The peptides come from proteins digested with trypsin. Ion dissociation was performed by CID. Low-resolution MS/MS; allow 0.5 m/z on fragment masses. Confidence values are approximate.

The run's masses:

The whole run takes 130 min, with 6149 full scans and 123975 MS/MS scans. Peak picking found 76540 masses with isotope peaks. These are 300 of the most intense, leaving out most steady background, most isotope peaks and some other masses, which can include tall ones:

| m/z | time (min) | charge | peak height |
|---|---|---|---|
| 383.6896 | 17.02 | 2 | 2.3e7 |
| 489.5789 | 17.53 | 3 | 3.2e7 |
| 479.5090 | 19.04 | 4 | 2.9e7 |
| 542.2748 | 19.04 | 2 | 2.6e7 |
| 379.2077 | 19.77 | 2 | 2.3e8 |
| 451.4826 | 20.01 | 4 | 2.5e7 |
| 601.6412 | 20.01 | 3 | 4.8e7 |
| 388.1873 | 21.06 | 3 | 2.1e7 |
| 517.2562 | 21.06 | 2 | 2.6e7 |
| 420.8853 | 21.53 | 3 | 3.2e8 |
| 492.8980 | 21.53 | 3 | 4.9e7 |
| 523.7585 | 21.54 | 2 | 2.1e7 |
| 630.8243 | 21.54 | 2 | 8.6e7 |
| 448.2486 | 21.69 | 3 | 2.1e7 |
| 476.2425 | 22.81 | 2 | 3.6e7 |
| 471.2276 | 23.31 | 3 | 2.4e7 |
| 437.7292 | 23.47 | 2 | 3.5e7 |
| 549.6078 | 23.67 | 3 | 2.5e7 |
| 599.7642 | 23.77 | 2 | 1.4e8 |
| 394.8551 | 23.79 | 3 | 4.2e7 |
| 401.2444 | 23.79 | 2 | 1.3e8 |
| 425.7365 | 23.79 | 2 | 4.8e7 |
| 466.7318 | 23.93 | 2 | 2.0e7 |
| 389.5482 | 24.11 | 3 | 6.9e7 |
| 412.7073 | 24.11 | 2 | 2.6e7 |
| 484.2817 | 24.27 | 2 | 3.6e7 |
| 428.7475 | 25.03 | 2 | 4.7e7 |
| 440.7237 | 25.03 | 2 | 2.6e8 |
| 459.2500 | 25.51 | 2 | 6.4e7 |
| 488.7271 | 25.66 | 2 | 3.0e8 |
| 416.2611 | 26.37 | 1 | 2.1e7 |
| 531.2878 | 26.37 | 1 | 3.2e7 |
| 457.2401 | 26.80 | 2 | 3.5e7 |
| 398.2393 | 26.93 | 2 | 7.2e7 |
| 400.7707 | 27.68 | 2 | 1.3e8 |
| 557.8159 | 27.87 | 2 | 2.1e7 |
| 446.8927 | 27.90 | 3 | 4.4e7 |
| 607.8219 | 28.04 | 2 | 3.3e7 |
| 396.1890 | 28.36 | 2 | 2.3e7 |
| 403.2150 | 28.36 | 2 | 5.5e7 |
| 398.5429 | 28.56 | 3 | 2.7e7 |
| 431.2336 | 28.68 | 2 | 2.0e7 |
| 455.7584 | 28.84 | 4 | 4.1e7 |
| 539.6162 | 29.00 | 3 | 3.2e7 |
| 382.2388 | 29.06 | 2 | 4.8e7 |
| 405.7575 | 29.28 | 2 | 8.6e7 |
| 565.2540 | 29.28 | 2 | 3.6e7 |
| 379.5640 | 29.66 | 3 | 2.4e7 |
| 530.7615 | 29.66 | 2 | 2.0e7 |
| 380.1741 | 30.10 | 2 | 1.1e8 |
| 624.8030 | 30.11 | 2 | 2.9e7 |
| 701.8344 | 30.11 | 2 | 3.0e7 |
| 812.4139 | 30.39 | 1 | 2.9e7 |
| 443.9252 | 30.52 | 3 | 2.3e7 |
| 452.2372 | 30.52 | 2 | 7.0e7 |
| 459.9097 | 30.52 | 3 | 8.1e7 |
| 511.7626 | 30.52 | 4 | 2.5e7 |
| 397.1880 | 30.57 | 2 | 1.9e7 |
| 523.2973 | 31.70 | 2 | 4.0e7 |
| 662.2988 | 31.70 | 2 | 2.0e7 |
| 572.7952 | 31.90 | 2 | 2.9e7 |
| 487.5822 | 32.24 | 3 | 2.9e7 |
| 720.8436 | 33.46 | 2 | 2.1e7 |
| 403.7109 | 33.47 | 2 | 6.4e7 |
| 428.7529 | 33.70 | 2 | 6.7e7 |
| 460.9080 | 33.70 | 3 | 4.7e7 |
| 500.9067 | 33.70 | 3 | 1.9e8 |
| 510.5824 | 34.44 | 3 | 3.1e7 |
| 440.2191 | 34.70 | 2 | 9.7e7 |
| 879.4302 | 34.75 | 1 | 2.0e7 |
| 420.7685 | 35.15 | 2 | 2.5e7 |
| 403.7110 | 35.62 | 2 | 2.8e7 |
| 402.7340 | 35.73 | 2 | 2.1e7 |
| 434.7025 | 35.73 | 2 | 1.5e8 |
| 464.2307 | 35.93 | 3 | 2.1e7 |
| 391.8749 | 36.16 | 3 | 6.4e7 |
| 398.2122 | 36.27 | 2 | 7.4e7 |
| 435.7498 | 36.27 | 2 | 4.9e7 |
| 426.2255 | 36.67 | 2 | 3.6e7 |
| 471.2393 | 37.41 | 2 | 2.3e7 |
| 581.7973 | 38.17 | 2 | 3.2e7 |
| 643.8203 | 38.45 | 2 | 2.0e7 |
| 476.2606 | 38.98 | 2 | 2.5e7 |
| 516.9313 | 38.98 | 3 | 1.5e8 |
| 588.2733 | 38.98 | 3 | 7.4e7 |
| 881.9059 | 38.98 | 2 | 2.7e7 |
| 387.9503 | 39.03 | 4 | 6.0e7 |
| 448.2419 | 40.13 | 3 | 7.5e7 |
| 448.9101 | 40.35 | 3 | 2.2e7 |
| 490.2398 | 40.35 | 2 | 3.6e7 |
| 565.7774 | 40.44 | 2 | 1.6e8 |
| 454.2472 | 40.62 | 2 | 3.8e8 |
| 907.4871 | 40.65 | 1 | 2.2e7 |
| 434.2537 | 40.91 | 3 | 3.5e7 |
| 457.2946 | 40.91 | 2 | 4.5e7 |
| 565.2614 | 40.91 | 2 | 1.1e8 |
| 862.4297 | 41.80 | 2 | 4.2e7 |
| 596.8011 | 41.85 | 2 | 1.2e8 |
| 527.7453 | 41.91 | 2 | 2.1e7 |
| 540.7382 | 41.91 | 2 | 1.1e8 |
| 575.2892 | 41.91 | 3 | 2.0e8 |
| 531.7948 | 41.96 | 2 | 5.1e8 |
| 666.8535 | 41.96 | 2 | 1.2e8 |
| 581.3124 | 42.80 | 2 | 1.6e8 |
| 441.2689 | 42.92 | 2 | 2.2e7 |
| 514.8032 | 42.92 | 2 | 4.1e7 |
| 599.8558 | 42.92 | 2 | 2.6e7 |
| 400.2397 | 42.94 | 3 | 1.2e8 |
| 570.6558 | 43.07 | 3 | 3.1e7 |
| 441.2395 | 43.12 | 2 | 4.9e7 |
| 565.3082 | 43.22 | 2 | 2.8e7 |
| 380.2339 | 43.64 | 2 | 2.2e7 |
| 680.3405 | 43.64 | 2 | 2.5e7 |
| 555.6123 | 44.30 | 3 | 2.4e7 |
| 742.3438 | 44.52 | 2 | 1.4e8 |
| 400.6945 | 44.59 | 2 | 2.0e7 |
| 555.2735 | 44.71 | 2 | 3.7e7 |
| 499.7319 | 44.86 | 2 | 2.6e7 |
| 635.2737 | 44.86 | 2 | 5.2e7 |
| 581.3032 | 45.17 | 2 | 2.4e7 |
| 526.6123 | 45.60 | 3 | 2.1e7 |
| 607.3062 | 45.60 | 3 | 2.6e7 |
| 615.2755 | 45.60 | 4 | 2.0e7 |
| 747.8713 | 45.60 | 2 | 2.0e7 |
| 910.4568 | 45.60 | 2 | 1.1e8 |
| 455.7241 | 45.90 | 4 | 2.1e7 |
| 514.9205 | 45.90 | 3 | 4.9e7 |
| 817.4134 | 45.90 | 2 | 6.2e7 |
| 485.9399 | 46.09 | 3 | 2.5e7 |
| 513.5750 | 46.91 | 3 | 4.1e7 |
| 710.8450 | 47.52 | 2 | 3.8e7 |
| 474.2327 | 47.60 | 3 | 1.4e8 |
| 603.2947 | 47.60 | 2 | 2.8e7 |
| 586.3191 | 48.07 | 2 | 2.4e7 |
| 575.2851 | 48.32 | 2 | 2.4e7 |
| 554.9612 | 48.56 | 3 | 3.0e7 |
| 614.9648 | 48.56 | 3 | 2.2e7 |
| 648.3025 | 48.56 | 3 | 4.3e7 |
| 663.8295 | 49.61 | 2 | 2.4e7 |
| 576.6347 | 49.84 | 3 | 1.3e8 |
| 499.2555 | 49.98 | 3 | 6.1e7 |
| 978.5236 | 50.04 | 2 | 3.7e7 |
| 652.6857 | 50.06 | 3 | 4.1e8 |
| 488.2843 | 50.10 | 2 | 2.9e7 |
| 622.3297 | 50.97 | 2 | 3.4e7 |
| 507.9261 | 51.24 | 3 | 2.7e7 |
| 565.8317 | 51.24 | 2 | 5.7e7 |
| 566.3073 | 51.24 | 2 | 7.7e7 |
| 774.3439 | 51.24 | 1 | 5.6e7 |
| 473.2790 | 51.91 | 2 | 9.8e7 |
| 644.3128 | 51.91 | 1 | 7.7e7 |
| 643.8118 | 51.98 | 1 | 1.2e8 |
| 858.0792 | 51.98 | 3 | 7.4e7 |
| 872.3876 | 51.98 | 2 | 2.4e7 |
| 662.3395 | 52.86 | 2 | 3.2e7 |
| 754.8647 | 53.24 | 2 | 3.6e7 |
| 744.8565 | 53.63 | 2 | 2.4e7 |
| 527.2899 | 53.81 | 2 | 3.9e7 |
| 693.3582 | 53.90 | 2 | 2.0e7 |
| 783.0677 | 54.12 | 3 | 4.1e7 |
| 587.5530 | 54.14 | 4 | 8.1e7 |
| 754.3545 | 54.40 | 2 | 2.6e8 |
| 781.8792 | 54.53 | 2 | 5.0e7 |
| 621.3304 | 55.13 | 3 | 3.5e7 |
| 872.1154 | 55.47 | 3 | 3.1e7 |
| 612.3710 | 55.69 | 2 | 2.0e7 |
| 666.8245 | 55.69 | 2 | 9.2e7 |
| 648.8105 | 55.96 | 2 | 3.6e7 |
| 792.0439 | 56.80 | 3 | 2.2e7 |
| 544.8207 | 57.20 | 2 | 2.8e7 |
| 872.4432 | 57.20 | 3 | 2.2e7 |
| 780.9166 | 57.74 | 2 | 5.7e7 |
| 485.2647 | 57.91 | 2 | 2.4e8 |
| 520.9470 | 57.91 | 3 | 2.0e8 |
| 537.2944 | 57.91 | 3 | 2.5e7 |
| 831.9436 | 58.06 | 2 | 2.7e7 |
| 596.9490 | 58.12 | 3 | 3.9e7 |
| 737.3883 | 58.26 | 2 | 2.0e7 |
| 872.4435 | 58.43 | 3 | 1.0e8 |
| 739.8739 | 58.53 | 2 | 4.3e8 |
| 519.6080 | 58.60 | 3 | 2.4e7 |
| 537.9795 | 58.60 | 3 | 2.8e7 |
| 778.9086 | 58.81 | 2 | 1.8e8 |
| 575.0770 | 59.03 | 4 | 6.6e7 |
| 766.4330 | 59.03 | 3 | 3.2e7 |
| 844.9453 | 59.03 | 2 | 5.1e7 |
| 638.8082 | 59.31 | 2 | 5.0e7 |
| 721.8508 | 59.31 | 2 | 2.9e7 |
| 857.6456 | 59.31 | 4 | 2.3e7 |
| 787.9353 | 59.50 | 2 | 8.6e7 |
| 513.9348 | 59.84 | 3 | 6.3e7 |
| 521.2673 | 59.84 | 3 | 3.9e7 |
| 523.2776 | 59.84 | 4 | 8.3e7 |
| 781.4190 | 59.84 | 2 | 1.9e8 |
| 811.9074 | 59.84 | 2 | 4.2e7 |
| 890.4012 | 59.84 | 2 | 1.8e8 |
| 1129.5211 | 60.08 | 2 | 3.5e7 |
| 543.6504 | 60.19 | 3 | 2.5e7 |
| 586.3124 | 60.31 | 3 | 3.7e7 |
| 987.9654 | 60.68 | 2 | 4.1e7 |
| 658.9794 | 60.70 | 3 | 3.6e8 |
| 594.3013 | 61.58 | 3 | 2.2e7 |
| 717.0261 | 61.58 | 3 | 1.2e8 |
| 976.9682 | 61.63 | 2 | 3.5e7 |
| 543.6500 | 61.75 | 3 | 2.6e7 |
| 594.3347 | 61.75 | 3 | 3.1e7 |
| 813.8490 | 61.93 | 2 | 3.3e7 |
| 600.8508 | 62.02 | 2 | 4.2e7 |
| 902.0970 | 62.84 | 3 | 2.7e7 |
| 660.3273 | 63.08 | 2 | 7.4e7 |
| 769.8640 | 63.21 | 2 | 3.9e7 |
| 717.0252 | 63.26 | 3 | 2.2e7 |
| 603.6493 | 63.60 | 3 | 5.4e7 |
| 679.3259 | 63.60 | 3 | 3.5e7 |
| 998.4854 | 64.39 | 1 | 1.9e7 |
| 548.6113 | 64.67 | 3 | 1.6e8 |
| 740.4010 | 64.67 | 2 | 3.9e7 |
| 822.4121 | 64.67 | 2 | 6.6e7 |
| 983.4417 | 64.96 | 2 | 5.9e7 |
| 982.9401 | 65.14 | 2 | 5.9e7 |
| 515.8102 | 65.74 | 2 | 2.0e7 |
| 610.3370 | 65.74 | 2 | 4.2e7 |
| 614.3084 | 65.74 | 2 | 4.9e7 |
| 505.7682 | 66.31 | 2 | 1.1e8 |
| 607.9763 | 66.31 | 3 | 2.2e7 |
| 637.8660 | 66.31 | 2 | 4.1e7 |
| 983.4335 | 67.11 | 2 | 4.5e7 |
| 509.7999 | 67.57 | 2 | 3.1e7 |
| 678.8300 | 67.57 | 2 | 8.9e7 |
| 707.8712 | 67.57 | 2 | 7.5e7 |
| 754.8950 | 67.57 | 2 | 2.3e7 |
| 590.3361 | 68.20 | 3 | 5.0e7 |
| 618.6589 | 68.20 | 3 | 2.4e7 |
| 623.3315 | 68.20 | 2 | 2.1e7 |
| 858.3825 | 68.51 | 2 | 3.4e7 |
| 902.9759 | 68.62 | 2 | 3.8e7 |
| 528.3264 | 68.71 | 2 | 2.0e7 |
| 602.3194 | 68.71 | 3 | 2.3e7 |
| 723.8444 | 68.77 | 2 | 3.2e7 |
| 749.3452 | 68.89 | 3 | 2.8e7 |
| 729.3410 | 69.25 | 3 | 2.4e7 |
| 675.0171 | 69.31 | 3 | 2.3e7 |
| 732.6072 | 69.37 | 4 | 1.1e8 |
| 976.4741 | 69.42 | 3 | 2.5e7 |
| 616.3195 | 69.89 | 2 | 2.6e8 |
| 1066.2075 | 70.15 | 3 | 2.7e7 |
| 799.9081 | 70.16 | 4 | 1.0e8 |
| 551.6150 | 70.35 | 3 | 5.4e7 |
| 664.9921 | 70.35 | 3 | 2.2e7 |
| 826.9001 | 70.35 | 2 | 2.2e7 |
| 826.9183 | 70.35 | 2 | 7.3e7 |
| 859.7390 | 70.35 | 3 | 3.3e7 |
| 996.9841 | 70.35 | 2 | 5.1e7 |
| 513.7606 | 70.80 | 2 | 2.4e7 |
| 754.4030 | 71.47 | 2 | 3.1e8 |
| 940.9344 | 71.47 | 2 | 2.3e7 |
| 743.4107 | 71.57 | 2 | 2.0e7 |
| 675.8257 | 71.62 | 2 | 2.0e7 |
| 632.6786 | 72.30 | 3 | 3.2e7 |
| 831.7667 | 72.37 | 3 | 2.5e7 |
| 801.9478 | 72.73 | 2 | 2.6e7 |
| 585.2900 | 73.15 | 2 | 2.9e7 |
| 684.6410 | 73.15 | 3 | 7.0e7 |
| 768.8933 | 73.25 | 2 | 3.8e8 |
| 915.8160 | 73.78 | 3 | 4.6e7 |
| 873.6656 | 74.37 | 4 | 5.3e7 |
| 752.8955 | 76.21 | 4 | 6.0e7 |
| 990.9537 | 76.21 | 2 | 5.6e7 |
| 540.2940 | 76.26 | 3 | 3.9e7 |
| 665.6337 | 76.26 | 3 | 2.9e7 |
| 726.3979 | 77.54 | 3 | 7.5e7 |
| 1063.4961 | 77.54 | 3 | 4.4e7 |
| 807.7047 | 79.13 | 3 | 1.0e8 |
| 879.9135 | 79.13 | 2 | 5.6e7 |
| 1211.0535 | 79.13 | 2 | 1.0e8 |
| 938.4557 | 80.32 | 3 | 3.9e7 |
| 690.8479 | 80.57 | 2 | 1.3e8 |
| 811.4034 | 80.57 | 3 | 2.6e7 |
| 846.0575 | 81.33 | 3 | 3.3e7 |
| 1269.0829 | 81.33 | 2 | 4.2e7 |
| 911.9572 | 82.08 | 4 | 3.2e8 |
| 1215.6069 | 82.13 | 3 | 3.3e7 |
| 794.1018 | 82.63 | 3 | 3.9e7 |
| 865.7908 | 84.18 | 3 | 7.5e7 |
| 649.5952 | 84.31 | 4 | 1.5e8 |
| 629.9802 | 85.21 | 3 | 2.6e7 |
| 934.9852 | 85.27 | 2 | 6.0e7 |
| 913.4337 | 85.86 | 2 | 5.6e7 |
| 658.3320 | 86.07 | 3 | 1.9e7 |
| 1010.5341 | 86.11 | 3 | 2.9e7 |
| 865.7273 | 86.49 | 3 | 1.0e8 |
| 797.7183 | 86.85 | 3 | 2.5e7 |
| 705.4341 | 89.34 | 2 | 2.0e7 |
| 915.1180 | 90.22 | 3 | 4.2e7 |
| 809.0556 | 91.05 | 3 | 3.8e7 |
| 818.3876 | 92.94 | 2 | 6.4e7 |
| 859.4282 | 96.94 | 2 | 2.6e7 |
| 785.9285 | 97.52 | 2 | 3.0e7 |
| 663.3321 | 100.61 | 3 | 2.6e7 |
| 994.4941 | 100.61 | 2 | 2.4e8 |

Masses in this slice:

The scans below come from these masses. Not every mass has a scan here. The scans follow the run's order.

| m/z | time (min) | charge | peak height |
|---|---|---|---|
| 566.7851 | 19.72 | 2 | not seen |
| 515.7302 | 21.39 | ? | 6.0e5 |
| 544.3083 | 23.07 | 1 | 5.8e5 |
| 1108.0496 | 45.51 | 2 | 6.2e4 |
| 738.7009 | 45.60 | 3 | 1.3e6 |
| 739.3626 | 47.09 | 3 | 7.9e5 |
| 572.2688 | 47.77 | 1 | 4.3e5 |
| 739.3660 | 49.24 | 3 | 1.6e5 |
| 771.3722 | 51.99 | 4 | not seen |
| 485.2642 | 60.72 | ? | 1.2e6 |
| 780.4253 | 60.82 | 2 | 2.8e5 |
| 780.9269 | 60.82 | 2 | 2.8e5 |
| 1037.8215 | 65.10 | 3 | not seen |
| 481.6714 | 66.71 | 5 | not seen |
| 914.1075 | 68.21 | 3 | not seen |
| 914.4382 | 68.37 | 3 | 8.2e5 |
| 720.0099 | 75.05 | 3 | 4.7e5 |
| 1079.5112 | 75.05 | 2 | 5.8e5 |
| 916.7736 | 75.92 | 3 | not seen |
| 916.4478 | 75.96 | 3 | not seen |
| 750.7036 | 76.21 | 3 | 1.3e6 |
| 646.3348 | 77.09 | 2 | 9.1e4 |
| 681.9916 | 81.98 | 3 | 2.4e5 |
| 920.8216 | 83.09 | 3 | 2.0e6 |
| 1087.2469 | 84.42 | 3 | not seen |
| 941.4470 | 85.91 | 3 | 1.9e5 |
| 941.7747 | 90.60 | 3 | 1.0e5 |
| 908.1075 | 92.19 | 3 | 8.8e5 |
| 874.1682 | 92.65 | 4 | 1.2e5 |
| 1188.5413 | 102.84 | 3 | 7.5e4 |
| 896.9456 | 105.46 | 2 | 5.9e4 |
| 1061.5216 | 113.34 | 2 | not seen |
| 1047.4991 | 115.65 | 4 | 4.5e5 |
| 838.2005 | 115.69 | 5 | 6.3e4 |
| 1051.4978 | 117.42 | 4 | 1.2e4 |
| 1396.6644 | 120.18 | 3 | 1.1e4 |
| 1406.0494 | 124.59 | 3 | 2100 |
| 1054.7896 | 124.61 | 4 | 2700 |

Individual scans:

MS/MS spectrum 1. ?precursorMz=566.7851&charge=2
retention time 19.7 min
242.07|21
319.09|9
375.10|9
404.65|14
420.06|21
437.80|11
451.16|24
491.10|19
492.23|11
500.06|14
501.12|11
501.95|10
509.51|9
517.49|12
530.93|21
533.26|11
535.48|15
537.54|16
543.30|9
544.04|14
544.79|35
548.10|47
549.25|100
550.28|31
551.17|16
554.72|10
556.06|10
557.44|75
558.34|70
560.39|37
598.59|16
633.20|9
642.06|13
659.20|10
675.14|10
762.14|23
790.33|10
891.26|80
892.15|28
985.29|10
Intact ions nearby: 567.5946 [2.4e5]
Interpretation: LQQ(deam)EAAATGSR, probability 0.98
Interpreted peaks:
  891.26 y9+
  557.44 precursor-H2O++
  892.15 y9+ isotope
  762.14 y8+
  420.06 y4+
  242.07 b2+
  491.10 y5+
  500.06 b4+
  642.06 b6+
  319.09 y3+
  633.20 y7+

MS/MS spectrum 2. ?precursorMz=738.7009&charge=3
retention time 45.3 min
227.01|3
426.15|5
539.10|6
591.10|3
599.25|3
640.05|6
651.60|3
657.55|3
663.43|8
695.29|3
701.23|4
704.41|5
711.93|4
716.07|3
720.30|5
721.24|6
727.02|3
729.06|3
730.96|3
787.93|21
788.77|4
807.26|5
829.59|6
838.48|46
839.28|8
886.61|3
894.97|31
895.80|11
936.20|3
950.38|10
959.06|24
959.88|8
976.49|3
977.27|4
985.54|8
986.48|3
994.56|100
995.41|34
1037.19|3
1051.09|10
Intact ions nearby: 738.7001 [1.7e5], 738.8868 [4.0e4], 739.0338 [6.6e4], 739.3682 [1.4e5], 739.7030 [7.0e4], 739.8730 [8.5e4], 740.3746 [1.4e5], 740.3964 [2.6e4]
Interpretation: ILAQITGTEHLTESENDNTK, probability 0.99
Interpreted peaks:
  994.56 y18++
  838.48 y15++
  894.97 y16++
  959.06 y17++
  787.93 y14++
  1051.09 y19++
  950.38 y17-NH3++ or y17-H2O++
  539.10 b5+
  720.30 y6+
  426.15 b4+
  807.26 y7+
  704.41 b13++
  591.10 y5+
  227.01 b2+
  1037.19 y9+
  936.20 y8+

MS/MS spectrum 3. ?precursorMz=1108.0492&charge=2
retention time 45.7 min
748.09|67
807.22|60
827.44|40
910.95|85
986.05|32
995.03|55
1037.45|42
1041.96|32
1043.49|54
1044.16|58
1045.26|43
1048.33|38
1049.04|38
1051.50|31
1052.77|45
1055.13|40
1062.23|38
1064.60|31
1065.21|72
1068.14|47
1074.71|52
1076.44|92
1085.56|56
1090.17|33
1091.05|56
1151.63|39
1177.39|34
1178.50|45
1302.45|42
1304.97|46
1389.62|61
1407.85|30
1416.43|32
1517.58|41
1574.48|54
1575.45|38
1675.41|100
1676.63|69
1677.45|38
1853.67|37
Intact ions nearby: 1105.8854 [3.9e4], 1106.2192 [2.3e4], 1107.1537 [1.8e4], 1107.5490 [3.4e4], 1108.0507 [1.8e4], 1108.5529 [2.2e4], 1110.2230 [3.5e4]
Interpretation: ILAQITGTEHLTESENDNTK picked at isotope +1, probability 0.90
Interpreted peaks:
  1675.41 y15+
  807.22 y7+
  1574.48 y14+
  1037.45 y9+
  1517.58 y13+
  1575.45 y14+ isotope
  1177.39 b11+
  1416.43 y12+
  1064.60 b10+

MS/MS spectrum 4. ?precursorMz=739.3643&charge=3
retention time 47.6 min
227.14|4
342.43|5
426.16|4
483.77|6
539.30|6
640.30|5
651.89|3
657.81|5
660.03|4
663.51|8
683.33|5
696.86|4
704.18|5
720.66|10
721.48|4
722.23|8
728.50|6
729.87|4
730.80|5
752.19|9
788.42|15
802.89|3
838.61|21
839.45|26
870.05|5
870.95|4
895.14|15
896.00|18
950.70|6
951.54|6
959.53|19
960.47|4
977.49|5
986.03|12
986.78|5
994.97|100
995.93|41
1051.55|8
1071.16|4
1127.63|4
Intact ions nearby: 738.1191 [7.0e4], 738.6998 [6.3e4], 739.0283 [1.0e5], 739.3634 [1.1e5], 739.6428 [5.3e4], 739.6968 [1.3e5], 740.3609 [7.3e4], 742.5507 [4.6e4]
Interpretation: ILAQITGTEHLTESEN(deam)DNTK picked at isotope +1, probability 0.85
Interpreted peaks:
  994.97 y18++
  838.61 y15++
  959.53 y17++
  895.14 y16++
  788.42 y14++
  986.03 y18-H2O++
  1051.55 y19++
  539.30 b5+
  870.05 b16++
  426.16 b4+
  227.14 b2+

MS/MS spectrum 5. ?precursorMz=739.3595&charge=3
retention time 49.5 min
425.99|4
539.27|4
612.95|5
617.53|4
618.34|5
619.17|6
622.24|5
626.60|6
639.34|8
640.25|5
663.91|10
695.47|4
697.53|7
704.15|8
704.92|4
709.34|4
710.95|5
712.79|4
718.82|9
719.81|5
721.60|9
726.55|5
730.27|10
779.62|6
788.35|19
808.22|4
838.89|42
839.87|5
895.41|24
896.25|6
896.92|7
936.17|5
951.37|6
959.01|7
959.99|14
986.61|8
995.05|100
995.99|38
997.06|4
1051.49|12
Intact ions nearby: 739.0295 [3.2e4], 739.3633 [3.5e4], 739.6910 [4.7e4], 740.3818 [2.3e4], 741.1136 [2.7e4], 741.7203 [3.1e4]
Interpretation: ILAQITGTEHLTESEN(deam)DNTK picked at isotope +1, probability 0.80
Interpreted peaks:
  995.05 y18++
  838.89 y15++
  895.41 y16++
  788.35 y14++
  1051.49 y19++
  663.91 y18+++
  721.60 y6+
  704.15 y6-NH3+ or b13++
  697.53 b7+
  709.34 y12++

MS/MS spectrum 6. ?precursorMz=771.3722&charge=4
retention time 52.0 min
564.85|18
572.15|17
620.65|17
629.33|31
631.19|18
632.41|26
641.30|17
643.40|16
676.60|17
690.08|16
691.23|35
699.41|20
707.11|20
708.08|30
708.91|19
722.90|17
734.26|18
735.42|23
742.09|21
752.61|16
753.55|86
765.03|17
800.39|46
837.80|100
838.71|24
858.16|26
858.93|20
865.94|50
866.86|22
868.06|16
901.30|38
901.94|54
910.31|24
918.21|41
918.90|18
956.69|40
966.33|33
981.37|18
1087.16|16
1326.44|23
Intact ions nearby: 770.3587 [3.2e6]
Interpretation: SKDPGSPQLNQEAMADGVEGTPWSAEKPR, probability 0.90
Interpreted peaks:
  837.80 y23+++
  865.94 y16++
  800.39 y15++
  918.21 y26+++
  956.69 y27+++
  901.30 y17++
  966.33 y18++
  629.33 y11++
  910.31 b9+
  564.85 y10++
  641.30 b12++ or a7+
  572.15 b6+
  765.03 y14++
  1087.16 y20++

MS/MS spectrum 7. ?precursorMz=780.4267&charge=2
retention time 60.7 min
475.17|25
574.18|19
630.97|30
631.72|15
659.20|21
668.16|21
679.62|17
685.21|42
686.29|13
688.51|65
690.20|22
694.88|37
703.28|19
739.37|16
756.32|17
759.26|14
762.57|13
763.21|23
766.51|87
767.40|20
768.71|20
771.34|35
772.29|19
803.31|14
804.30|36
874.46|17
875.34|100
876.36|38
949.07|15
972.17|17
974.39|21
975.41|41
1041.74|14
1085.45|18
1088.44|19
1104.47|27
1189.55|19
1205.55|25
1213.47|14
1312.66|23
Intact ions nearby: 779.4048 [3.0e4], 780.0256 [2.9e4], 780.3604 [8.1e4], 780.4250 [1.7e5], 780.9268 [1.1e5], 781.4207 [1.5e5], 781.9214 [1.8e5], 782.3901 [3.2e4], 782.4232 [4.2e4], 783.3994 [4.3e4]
Interpretation: LAWTNVATEVQVTK, probability 0.99
Interpreted peaks:
  875.34 y8+
  688.51 y12++
  685.21 b6+
  876.36 y8+ isotope
  804.30 y7+
  771.34 precursor-H2O++
  475.17 y4+
  1312.66 b12+
  668.16 b6-NH3+
  974.39 y9+
  1189.55 y11+
  574.18 y5+
  703.28 y6+
  1088.44 y10+
  1085.45 b10+
  756.32 b7+
  1213.47 b11+

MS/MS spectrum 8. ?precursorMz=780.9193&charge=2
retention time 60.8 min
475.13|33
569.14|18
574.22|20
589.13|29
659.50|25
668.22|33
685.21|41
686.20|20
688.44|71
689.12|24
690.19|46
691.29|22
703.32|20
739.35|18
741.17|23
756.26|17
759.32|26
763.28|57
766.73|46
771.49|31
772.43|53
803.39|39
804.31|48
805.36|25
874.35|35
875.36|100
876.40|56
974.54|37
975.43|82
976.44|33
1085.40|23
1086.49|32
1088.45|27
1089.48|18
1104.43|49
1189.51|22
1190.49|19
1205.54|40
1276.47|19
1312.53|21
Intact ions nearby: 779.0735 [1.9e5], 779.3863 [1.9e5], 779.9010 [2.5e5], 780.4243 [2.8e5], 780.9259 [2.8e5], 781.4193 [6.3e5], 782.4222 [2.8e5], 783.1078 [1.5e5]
Interpretation: LAWTNVATEVQVTK picked at isotope +1, probability 0.90
Interpreted peaks:
  875.36 y8+
  688.44 y12++
  876.40 y8+ isotope
  804.31 y7+
  685.21 b6+
  974.54 y9+
  475.13 y4+
  668.22 b6-NH3+
  771.49 precursor-H2O++
  1088.45 y10+
  805.36 y7+ isotope
  1085.40 b10+
  1189.51 y11+
  1312.53 b12+
  574.22 y5+
  703.32 y6+
  686.20 b6+ isotope
  1190.49 y11+ isotope
  1089.48 y10+ isotope
  569.14 b5-NH3+
  739.35 b7-NH3+
  756.26 b7+

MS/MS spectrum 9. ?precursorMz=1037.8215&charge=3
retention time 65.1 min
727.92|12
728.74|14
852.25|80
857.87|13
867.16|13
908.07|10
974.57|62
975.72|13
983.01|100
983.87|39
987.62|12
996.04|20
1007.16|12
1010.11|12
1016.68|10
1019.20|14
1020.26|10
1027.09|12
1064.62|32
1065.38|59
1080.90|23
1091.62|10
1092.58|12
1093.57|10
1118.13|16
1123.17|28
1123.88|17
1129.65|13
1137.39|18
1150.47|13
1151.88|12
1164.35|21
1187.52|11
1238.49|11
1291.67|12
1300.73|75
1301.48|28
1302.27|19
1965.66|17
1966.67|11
Interpretation: ESVPVPEEPEAPPASVEETPEETIYEEK, probability 0.90
Interpreted peaks:
  1300.73 y23++
  974.57 y17++
  1065.38 y19-H2O++ or a10+
  1123.17 y20++
  1164.35 b11+
  1137.39 y9+
  867.16 b8+
  1010.11 y18++
  987.62 b19++
  1291.67 y23-H2O++
  1238.49 y10+
  1187.52 y21++

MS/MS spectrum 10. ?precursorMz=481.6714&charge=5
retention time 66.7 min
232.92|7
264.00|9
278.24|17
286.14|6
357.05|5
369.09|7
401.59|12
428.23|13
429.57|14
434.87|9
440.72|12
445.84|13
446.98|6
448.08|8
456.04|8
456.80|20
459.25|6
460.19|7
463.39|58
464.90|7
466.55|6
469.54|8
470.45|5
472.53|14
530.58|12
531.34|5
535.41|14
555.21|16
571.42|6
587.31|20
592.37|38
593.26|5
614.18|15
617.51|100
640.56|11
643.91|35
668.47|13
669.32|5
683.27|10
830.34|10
Interpretation: ARDIVPGDIVEVAVGDKVPADIR, probability 0.40; else ARDIVPGDIVEVAVGDKVPADLR, probability 0.40
Interpreted peaks (top candidate):
  617.51 y18+++
  278.24 b5++
  555.21 b5+
  535.41 y10++
  668.47 b13++
  428.23 a4+
  469.54 b9++
  571.42 y5+
  286.14 y5++

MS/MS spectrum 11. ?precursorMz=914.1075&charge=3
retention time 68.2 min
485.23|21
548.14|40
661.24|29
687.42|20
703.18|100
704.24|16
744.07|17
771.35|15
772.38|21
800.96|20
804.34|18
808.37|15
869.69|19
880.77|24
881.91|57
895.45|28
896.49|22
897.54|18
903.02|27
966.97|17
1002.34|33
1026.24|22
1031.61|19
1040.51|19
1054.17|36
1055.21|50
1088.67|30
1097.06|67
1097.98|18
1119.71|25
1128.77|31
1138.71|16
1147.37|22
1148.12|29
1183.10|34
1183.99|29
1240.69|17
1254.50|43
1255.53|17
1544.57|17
Interpretation: REEQNFVVQNEINNMSFLTADNK, probability 0.99
Interpreted peaks:
  1097.06 b18++
  1254.50 y11+
  548.14 y5+
  1183.10 b20++
  1002.34 b8+
  661.24 y6+
  895.45 y8+
  1147.37 b19++
  1026.24 y9+
  687.42 b11++
  800.96 b13++
  1031.61 b17-H2O++
  1040.51 b17++
  869.69 y15++
  804.34 b6+
  966.97 b16++
  1240.69 b21++
  744.07 b12++
  1255.53 y11+ isotope
  808.37 y7+

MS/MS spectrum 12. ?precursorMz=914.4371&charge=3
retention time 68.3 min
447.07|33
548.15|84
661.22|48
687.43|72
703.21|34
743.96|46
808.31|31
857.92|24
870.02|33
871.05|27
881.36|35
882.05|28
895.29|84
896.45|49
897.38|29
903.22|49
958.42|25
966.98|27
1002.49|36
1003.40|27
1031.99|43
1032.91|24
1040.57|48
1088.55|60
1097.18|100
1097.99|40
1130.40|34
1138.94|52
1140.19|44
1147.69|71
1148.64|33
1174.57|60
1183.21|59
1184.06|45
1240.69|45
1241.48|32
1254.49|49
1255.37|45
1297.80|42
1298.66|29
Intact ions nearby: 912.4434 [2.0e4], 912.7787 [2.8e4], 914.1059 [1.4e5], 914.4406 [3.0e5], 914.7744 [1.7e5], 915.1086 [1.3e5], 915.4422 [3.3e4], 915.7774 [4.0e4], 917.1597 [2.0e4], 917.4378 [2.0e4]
Interpretation: REEQNFVVQNEINNMSFLTADNK picked at isotope +1, probability 0.90
Interpreted peaks:
  1097.18 b18++
  548.15 y5+
  895.29 y8+
  687.43 b11++
  1147.69 b19++
  1183.21 b20++
  896.45 y8+ isotope
  903.22 b7+
  1254.49 y11+
  1040.57 b17++
  661.22 y6+
  743.96 b12++
  1255.37 y11+ isotope
  1240.69 b21++
  1297.80 b22++
  1002.49 b8+
  1130.40 b9+
  447.07 y4+
  870.02 y15++
  808.31 y7+
  966.98 b16++
  1003.40 b8+ isotope
  958.42 b16-NH3++ or b16-H2O++
  857.92 b14++

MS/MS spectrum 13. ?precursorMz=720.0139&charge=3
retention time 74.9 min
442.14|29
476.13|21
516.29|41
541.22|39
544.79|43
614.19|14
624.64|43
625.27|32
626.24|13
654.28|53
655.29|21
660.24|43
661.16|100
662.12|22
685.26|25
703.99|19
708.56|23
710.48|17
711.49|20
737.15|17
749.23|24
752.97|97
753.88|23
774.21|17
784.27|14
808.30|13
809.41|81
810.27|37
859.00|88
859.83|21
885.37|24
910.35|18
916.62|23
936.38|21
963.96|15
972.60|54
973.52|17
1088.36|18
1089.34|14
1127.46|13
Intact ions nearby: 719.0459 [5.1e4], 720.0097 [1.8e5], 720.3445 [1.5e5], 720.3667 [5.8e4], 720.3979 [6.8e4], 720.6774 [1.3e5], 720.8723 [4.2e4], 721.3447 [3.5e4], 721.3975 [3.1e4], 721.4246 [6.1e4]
Interpretation: DVGGIVLANAC(cam)GPC(cam)IGQWDR, probability 0.99
Interpreted peaks:
  661.16 y5+
  752.97 y13++
  859.00 y15++
  809.41 y14++
  972.60 y18++
  654.28 b7+
  544.79 y9++
  624.64 y10++
  660.24 y11++
  516.29 y8++
  541.22 b6+
  442.14 b5+
  749.23 b15++
  662.12 y5+ isotope
  655.29 b7+ isotope
  476.13 y3+
  910.35 b10+
  1088.36 y9+
  774.21 y6+
  1089.34 y9+ isotope
  1127.46 b12+

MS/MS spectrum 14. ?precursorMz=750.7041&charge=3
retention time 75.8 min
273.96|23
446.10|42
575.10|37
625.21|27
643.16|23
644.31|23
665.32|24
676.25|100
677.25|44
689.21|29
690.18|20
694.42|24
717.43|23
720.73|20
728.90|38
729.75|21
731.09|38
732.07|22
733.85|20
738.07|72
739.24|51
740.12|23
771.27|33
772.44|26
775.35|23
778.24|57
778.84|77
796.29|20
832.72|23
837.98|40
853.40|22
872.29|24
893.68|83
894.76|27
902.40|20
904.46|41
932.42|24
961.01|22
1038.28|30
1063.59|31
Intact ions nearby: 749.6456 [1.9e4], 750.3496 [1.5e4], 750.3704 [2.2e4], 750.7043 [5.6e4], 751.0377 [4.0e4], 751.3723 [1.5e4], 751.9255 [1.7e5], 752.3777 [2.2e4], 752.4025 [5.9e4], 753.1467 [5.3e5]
Interpretation: N(deam)DVITVQTPAFAESVTEGDVR picked at isotope +1, probability 0.75; else NDVITVQ(deam)TPAFAESVTEGDVR picked at isotope +1, probability 0.15
Interpreted peaks (top candidate):
  676.25 y6+
  738.07 b14++
  778.24 b15-H2O++
  677.25 y6+ isotope
  446.10 y4+
  837.98 b16++
  728.90 b14-H2O++
  575.10 y5+
  771.27 b7+
  1038.28 b20++
  689.21 y13++
  625.21 b6-H2O+
  694.42 b13++
  872.29 b8+
  775.35 y7+
  273.96 y2+
  643.16 b6+
  853.40 y16++
  902.40 b17++

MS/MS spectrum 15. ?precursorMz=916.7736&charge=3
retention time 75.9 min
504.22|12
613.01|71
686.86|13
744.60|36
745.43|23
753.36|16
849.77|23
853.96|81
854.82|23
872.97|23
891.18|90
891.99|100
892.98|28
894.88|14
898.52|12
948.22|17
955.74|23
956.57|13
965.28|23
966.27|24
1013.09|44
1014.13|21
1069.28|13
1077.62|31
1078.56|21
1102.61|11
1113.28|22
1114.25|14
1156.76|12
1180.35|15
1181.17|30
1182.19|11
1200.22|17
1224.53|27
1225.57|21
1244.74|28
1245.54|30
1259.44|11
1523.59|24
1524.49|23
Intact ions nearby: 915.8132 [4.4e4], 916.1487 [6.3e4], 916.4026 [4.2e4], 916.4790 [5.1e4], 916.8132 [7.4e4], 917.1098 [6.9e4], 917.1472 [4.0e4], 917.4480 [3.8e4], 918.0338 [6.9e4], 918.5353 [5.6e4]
Interpretation: FC(cam)C(cam)EPAGGLTSLTEPPKGPGFGVQAGL picked at isotope +1, probability 0.50; else FC(cam)C(cam)EPAGGLTSLTEPPKGPGFGVQ(deam)AGL, probability 0.05
Interpreted peaks (top candidate):
  613.01 y13++
  1244.74 b24++
  1224.53 y13+
  1523.59 b14+
  1524.49 b14+ isotope
  1225.57 y13+ isotope
  753.36 b14-H2O++
  1180.35 b11+
  1102.61 b21++

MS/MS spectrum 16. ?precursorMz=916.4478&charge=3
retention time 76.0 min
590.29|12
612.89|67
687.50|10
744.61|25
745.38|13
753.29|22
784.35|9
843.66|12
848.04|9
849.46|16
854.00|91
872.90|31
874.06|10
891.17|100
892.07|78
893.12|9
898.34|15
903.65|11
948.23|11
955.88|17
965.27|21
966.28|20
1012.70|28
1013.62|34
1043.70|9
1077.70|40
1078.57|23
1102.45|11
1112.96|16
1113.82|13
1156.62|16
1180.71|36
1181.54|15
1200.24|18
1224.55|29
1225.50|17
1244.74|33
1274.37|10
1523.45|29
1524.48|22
Interpretation: FC(cam)C(cam)EPAGGLTSLTEPPKGPGFGVQAGL, probability 0.60
Interpreted peaks:
  612.89 y13++
  1180.71 b23++
  1244.74 b24++
  1224.55 y13+
  1523.45 b14+
  1524.48 b14+ isotope
  753.29 b14-H2O++
  1225.50 y13+ isotope
  1102.45 b21++
  784.35 y16++

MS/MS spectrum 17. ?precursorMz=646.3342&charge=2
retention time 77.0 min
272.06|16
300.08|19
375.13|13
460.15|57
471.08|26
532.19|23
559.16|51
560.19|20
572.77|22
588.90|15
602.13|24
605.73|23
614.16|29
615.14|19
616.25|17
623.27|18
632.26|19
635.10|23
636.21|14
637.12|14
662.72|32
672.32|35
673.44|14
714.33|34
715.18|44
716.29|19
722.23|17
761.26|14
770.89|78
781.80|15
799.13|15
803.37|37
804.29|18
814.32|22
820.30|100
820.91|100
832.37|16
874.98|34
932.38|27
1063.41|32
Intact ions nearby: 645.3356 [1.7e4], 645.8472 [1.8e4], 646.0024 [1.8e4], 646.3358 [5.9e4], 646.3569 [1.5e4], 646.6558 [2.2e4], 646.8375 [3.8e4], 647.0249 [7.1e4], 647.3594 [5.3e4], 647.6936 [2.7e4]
Interpretation: EVMQ(deam)MLVELAK, probability 0.99
Interpreted peaks:
  460.15 y4+
  559.16 y5+
  715.18 b6-H2O+
  803.37 y7+
  672.32 y6+
  1063.41 y9+
  932.38 y8+
  471.08 b4-H2O+
  602.13 b5-H2O+
  532.19 y9++
  814.32 b7-H2O+
  560.19 y5+ isotope
  716.29 b6-H2O+ isotope
  804.29 y7+ isotope
  832.37 b7+
  673.44 y6+ isotope

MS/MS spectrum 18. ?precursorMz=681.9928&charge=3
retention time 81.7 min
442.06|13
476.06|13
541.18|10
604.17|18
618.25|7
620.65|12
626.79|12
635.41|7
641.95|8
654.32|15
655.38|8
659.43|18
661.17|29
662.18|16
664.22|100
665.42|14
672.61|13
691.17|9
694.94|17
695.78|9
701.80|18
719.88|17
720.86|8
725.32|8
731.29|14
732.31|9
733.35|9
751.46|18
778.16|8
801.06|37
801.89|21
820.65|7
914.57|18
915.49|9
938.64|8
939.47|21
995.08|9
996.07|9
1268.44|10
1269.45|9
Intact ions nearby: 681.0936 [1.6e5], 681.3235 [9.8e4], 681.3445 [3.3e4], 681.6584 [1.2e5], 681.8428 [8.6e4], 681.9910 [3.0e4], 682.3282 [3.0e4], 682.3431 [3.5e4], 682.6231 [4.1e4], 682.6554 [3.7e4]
Against scan 13, the neutral mass is about 114.06 Da lighter. The peaks in common include scan 13's b5+, b6+, b7+, y3+ and y5+.
Interpretation: DVGGIVLANACGPCIGQWDR, probability 0.90
Interpreted peaks:
  661.17 y5+
  604.17 y4+
  662.18 y5+ isotope
  654.32 b7+
  442.06 b5+
  476.06 y3+
  626.79 b14-H2O++
  541.18 b6+
  655.38 b7+ isotope
  725.32 b8+

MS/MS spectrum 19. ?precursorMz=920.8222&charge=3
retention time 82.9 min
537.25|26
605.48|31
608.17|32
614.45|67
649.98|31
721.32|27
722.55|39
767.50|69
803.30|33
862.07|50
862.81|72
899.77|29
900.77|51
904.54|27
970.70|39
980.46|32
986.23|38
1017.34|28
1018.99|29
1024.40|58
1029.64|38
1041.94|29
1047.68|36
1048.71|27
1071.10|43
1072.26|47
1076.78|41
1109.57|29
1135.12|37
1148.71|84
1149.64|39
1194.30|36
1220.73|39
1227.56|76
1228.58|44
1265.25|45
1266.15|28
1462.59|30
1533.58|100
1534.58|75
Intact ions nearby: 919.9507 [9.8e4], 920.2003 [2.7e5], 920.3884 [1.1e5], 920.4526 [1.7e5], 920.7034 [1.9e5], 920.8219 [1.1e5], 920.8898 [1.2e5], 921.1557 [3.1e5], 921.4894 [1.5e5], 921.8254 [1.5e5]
Interpretation: none found

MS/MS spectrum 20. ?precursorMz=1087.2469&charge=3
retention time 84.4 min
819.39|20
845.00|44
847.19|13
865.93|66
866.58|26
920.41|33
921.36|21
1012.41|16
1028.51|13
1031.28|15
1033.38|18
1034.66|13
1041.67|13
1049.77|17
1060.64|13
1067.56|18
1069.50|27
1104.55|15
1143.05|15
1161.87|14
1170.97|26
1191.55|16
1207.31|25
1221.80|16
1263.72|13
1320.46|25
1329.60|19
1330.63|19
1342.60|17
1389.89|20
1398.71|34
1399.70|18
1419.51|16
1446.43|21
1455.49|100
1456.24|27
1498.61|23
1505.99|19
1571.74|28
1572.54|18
Interpretation: EAFSSVIIKEPQIEPTADLTGITNQLITCK, probability 0.99
Interpreted peaks:
  1455.49 b27++
  845.00 y16++
  1398.71 b26++
  920.41 y8+
  1571.74 b14+
  1069.50 y20-H2O++
  1207.31 y22++
  1320.46 y24++
  1446.43 b27-H2O++
  921.36 y8+ isotope
  1389.89 b26-H2O++
  819.39 y7+
  1329.60 b12+
  1330.63 b12+ isotope
  1505.99 b28++
  1033.38 y9+
  1342.60 b25++
  1191.55 y11+
  1143.05 y21++
  1104.55 b10+
  1263.72 y23++

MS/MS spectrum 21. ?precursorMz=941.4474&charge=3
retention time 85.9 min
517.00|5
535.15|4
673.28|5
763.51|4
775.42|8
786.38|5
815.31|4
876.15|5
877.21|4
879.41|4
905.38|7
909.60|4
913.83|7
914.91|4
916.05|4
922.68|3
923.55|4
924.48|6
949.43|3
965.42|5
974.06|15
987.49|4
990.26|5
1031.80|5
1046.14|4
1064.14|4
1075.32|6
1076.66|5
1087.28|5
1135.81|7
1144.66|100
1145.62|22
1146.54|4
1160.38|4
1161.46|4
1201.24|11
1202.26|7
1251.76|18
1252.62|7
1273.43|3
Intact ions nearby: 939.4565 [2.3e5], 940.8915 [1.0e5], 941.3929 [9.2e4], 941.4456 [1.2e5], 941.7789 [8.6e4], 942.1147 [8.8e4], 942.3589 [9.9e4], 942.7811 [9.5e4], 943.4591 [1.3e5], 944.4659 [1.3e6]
Interpretation: C(cam)C(cam)TLPEDQRLPC(cam)VEDYLSAILNR, probability 0.99
Interpreted peaks:
  1144.66 y19++
  1251.76 y21++
  974.06 y16++
  1201.24 y20++
  775.42 y13++
  1075.32 b17++
  786.38 y7+
  673.28 y6+
  876.15 b7+
  1160.38 b9+
  815.31 b13++
  535.15 b4+
  1161.46 b9+ isotope
  949.43 y8+
  1273.43 b10+

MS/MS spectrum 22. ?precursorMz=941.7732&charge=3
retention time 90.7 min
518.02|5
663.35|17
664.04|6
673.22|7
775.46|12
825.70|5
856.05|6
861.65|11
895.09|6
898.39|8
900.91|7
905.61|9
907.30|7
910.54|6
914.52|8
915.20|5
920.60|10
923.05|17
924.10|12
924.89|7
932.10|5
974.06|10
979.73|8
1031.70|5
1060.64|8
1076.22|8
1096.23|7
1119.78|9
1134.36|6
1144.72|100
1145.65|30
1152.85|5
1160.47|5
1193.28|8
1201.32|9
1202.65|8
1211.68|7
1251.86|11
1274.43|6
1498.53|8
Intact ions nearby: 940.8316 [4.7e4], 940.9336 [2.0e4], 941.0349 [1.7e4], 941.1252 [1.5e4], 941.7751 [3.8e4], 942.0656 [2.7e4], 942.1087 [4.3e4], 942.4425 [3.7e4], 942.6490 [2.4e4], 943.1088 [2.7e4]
Relative to scan 21, the neutral mass is about 0.98 Da heavier. Shared peaks include that scan's y6+, y13++, y19++, y20++ and y21++.
Interpretation: C(cam)C(cam)TLPEDQ(deam)RLPC(cam)VEDYLSAILNR, probability 0.55; else C(cam)C(cam)TLPEDQRLPC(cam)VEDYLSAILNR picked at isotope +1, probability 0.15
Interpreted peaks (top candidate):
  1144.72 y19++
  775.46 y13++
  1251.86 y21++
  1201.32 y20++
  1119.78 b18++
  1202.65 b20-H2O++
  1076.22 b17++
  1211.68 b20++
  673.22 y6+
  1274.43 b10+

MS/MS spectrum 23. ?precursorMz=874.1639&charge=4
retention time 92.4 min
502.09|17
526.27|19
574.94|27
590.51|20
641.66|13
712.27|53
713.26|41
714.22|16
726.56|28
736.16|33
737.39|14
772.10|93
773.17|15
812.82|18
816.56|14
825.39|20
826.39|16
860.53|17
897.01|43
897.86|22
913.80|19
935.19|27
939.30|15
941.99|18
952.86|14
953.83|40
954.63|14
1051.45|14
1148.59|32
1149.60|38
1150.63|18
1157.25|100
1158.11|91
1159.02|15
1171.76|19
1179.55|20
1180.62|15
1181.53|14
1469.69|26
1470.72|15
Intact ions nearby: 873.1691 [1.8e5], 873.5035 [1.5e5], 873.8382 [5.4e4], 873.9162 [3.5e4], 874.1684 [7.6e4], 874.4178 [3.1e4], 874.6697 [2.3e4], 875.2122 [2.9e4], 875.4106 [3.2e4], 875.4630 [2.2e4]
Interpretation: DAEAGGGGAAPVVQSHASFTIEFDDC(cam)SPGKM(ox)KIK, probability 0.40
Interpreted peaks:
  772.10 y20+++
  897.01 b20-H2O++
  590.51 y10++
  1179.55 y10+

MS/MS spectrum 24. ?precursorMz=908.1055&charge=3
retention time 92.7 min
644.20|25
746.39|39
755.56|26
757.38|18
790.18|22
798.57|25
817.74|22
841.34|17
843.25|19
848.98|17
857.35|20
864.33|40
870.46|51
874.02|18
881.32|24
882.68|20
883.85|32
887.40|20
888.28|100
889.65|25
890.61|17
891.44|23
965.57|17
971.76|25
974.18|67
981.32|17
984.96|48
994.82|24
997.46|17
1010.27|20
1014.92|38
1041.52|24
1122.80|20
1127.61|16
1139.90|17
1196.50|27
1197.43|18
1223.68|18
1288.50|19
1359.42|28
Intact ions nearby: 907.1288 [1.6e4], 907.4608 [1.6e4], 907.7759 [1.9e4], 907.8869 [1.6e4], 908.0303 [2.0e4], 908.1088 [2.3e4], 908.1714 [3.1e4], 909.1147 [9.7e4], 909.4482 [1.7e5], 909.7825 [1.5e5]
Interpretation: not identified

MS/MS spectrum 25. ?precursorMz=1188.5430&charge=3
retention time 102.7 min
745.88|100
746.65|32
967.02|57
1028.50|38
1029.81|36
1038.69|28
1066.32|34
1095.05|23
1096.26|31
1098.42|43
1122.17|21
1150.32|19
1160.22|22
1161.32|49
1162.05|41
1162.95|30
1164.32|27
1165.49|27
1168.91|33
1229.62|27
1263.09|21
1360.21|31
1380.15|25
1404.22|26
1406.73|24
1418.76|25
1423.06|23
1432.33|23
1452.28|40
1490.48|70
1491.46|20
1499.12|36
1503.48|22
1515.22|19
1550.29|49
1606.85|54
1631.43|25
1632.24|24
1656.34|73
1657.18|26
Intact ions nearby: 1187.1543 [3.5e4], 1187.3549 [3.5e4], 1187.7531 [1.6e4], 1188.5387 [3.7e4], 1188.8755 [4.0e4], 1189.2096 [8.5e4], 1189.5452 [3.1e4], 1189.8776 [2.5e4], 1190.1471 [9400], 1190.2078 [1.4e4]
Interpretation: LNEIDFYEAFMEEPMTIPDKPNSEEEIVSF, probability 0.90
Interpreted peaks:
  745.88 y13++
  1656.34 b28++
  1490.48 y25++ or y13+
  967.02 y17++
  1606.85 b27++
  1550.29 b26++
  1161.32 y20++
  1028.50 b17-H2O++
  1096.26 y19++
  1150.32 y10+

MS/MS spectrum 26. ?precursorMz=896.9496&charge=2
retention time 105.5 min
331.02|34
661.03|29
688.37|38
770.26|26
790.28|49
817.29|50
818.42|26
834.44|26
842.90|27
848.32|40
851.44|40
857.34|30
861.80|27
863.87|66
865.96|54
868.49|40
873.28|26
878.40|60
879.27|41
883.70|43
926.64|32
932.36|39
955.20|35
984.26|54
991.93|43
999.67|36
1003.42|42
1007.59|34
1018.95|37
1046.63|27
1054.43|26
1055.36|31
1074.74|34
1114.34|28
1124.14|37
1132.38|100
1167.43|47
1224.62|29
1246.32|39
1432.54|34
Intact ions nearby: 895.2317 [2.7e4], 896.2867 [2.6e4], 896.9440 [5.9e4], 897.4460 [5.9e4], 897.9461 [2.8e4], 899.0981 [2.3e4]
Interpretation: DFVDALEDSLEEVALK, probability 0.90
Interpreted peaks:
  1132.38 y10+
  790.28 b7+
  1003.42 y9+
  688.37 y6+
  331.02 y3+
  661.03 b6+
  1114.34 y10-H2O+

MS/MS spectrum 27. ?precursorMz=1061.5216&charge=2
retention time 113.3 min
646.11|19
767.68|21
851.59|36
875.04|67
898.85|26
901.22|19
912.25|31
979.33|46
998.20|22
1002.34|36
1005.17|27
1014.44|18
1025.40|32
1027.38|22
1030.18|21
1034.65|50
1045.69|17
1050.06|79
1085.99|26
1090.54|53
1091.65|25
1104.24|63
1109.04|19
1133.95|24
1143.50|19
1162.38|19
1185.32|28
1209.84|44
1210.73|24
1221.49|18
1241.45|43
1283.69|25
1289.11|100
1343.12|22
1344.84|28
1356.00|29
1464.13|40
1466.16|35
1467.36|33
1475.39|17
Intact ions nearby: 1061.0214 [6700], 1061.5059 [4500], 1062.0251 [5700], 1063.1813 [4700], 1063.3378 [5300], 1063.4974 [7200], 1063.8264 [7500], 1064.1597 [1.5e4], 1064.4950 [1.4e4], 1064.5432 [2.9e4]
Interpretation: unidentified

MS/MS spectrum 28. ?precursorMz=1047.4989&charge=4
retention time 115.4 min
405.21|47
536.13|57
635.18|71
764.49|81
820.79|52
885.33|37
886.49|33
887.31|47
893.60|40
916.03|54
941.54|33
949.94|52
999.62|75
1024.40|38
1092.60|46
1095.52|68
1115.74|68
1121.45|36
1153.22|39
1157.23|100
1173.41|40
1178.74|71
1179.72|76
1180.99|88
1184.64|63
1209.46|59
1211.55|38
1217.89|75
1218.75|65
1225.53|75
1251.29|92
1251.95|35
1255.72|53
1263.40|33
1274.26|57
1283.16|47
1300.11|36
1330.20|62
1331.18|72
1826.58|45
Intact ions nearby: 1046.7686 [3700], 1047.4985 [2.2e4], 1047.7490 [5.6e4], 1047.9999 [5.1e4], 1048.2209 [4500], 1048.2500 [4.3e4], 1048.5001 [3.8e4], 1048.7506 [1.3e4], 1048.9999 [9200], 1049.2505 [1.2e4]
Interpretation: MLGQTPTKEELDAIIEEVDEDGSGTIDFEEFLVMMVR, probability 0.90
Interpreted peaks:
  1251.29 b23++
  764.49 b14++
  999.62 b18++
  635.18 y5+
  1095.52 y19++
  1330.20 b25++
  1209.46 y21++
  1274.26 y22++
  536.13 y4+
  916.03 y16++
  949.94 b17++
  820.79 b15++
  405.21 y3+
  1826.58 b33++
  1024.40 y8+
  885.33 b16++
  1121.45 b20++

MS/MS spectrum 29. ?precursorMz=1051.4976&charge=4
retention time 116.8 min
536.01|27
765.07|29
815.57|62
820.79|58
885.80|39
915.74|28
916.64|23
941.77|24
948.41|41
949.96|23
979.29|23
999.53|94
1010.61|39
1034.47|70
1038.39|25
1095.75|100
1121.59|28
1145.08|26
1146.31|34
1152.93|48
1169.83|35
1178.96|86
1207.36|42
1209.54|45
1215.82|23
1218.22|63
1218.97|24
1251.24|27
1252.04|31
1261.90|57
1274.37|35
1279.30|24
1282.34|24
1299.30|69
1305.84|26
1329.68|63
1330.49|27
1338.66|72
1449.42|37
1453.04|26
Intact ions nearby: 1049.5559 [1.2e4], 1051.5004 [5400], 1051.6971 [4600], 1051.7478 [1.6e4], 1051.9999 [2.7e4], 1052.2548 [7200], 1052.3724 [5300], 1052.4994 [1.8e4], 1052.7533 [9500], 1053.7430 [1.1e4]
Interpretation: MLGQTPTKEELDAIIEEVDEDGSGTIDFEEFLVM(ox)MVR, probability 0.45; else MLGQTPTKEELDAIIEEVDEDGSGTIDFEEFLVMM(ox)VR, probability 0.40
Interpreted peaks (top candidate):
  999.53 b18++
  1178.96 b21++
  1338.66 y23++
  820.79 b15++
  1152.93 y20++
  1207.36 b22++
  885.80 b16++
  1121.59 b20++
  1251.24 b23++
  1282.34 y22++
  949.96 b17++

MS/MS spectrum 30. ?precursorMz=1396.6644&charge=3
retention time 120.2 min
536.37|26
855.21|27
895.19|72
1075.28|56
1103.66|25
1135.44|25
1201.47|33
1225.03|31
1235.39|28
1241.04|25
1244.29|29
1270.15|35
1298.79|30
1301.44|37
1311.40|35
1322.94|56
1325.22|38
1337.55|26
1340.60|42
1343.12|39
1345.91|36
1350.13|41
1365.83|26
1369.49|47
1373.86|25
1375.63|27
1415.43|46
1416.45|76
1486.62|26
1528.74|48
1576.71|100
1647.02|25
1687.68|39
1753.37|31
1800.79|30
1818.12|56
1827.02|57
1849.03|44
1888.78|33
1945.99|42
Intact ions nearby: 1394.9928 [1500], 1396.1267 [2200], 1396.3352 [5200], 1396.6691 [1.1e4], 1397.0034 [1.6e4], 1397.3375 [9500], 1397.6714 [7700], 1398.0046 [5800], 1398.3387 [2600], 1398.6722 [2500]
Interpretation: MLGQTPTKEELDAIIEEVDEDGSGTIDFEEFLVMMVR picked at isotope +1, probability 0.55
Interpreted peaks:
  895.19 y7+
  1528.74 y12+
  1415.43 y11+
  1945.99 y17+
  536.37 y4+
  1135.44 y9-H2O+
  1647.02 b30++

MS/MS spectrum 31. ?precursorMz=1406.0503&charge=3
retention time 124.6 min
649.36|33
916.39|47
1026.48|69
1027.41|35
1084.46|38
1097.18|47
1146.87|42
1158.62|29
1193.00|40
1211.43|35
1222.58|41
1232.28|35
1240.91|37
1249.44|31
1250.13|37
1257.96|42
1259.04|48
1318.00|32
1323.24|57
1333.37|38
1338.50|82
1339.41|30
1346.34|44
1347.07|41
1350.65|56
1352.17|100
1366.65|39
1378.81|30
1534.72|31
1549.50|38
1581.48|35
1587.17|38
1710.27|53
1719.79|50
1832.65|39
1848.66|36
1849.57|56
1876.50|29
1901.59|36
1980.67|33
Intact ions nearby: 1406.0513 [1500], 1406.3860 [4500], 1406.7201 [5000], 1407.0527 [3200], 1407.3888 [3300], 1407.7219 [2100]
Interpretation: VFLVGDYSSSAEFFVTVAVFAFLYSMGALATYIFLQNK, probability 0.60
Interpreted peaks:
  1338.50 y12+
  1026.48 y8+
  1719.79 y15+
  1097.18 y9+
  1193.00 b22++
  1832.65 y16+
  1549.50 b14+
  1848.66 b17+
  1027.41 y8+ isotope
  1581.48 y28++
  649.36 y5+
  1249.44 b23++
  1339.41 y12+ isotope

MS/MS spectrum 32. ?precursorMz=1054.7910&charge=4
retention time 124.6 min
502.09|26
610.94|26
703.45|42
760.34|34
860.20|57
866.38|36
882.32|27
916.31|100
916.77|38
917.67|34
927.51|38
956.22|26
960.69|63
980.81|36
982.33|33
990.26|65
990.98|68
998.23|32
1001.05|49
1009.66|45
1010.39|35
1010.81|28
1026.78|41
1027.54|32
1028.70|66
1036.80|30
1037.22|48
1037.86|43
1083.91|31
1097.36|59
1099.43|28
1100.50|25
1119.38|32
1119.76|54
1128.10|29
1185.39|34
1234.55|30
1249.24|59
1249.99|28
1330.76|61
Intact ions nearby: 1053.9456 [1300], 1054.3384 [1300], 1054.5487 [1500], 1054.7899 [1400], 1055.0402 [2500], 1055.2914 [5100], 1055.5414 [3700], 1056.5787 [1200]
Interpretation: VFLVGDYSSSAEFFVTVAVFAFLYSMGALATYIFLQNK, probability 0.60
Interpreted peaks:
  1330.76 b24++
  1249.24 b23++
  1097.36 y9+
  1001.05 b19-H2O++
  1026.78 y8+
  1010.39 b19++
  1119.38 b21++
  1083.91 b20++
  1234.55 y22++
  1099.43 y19++
  502.09 y4+

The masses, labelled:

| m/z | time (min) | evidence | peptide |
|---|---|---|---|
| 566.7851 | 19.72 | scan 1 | LQQ(deam)EAAATGSR |
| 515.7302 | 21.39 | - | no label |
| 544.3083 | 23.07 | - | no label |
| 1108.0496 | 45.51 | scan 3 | ILAQITGTEHLTESENDNTK picked at isotope +1 |
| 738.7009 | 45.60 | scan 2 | ILAQITGTEHLTESENDNTK |
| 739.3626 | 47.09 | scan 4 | ILAQITGTEHLTESEN(deam)DNTK picked at isotope +1 |
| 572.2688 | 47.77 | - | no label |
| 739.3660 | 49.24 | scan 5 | ILAQITGTEHLTESEN(deam)DNTK picked at isotope +1 (uncertain) |
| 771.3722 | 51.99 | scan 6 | SKDPGSPQLNQEAMADGVEGTPWSAEKPR |
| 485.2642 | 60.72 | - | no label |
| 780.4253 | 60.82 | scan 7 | LAWTNVATEVQVTK |
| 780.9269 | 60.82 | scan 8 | LAWTNVATEVQVTK picked at isotope +1 |
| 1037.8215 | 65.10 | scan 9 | ESVPVPEEPEAPPASVEETPEETIYEEK |
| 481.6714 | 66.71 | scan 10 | ARDIVPGDIVEVAVGDKVPADIR (only a guess) |
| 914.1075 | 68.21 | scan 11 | REEQNFVVQNEINNMSFLTADNK |
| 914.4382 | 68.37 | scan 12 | REEQNFVVQNEINNMSFLTADNK picked at isotope +1 |
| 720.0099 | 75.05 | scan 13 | DVGGIVLANAC(cam)GPC(cam)IGQWDR |
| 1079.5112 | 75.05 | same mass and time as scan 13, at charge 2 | DVGGIVLANAC(cam)GPC(cam)IGQWDR |
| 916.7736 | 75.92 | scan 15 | FC(cam)C(cam)EPAGGLTSLTEPPKGPGFGVQAGL picked at isotope +1 (only a guess) |
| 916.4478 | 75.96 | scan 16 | FC(cam)C(cam)EPAGGLTSLTEPPKGPGFGVQAGL (uncertain) |
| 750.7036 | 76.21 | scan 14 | N(deam)DVITVQTPAFAESVTEGDVR picked at isotope +1 (uncertain) |
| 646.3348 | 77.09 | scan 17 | EVMQ(deam)MLVELAK |
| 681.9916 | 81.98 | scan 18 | DVGGIVLANACGPCIGQWDR |
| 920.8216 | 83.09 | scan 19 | no label |
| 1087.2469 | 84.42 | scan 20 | EAFSSVIIKEPQIEPTADLTGITNQLITCK |
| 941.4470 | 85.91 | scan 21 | C(cam)C(cam)TLPEDQRLPC(cam)VEDYLSAILNR |
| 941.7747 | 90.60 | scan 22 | C(cam)C(cam)TLPEDQ(deam)RLPC(cam)VEDYLSAILNR (uncertain) |
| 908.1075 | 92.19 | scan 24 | no label |
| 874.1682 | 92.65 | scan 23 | DAEAGGGGAAPVVQSHASFTIEFDDC(cam)SPGKM(ox)KIK (only a guess) |
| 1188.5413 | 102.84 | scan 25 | LNEIDFYEAFMEEPMTIPDKPNSEEEIVSF |
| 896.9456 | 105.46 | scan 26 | DFVDALEDSLEEVALK |
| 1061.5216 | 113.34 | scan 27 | no label |
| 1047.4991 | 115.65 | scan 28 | MLGQTPTKEELDAIIEEVDEDGSGTIDFEEFLVMMVR |
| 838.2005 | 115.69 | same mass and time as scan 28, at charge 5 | MLGQTPTKEELDAIIEEVDEDGSGTIDFEEFLVMMVR |
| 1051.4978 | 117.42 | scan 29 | MLGQTPTKEELDAIIEEVDEDGSGTIDFEEFLVM(ox)MVR (site uncertain) |
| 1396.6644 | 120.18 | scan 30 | MLGQTPTKEELDAIIEEVDEDGSGTIDFEEFLVMMVR picked at isotope +1 (uncertain) |
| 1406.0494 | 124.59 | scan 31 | VFLVGDYSSSAEFFVTVAVFAFLYSMGALATYIFLQNK (uncertain) |
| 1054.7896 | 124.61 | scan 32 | VFLVGDYSSSAEFFVTVAVFAFLYSMGALATYIFLQNK (uncertain) |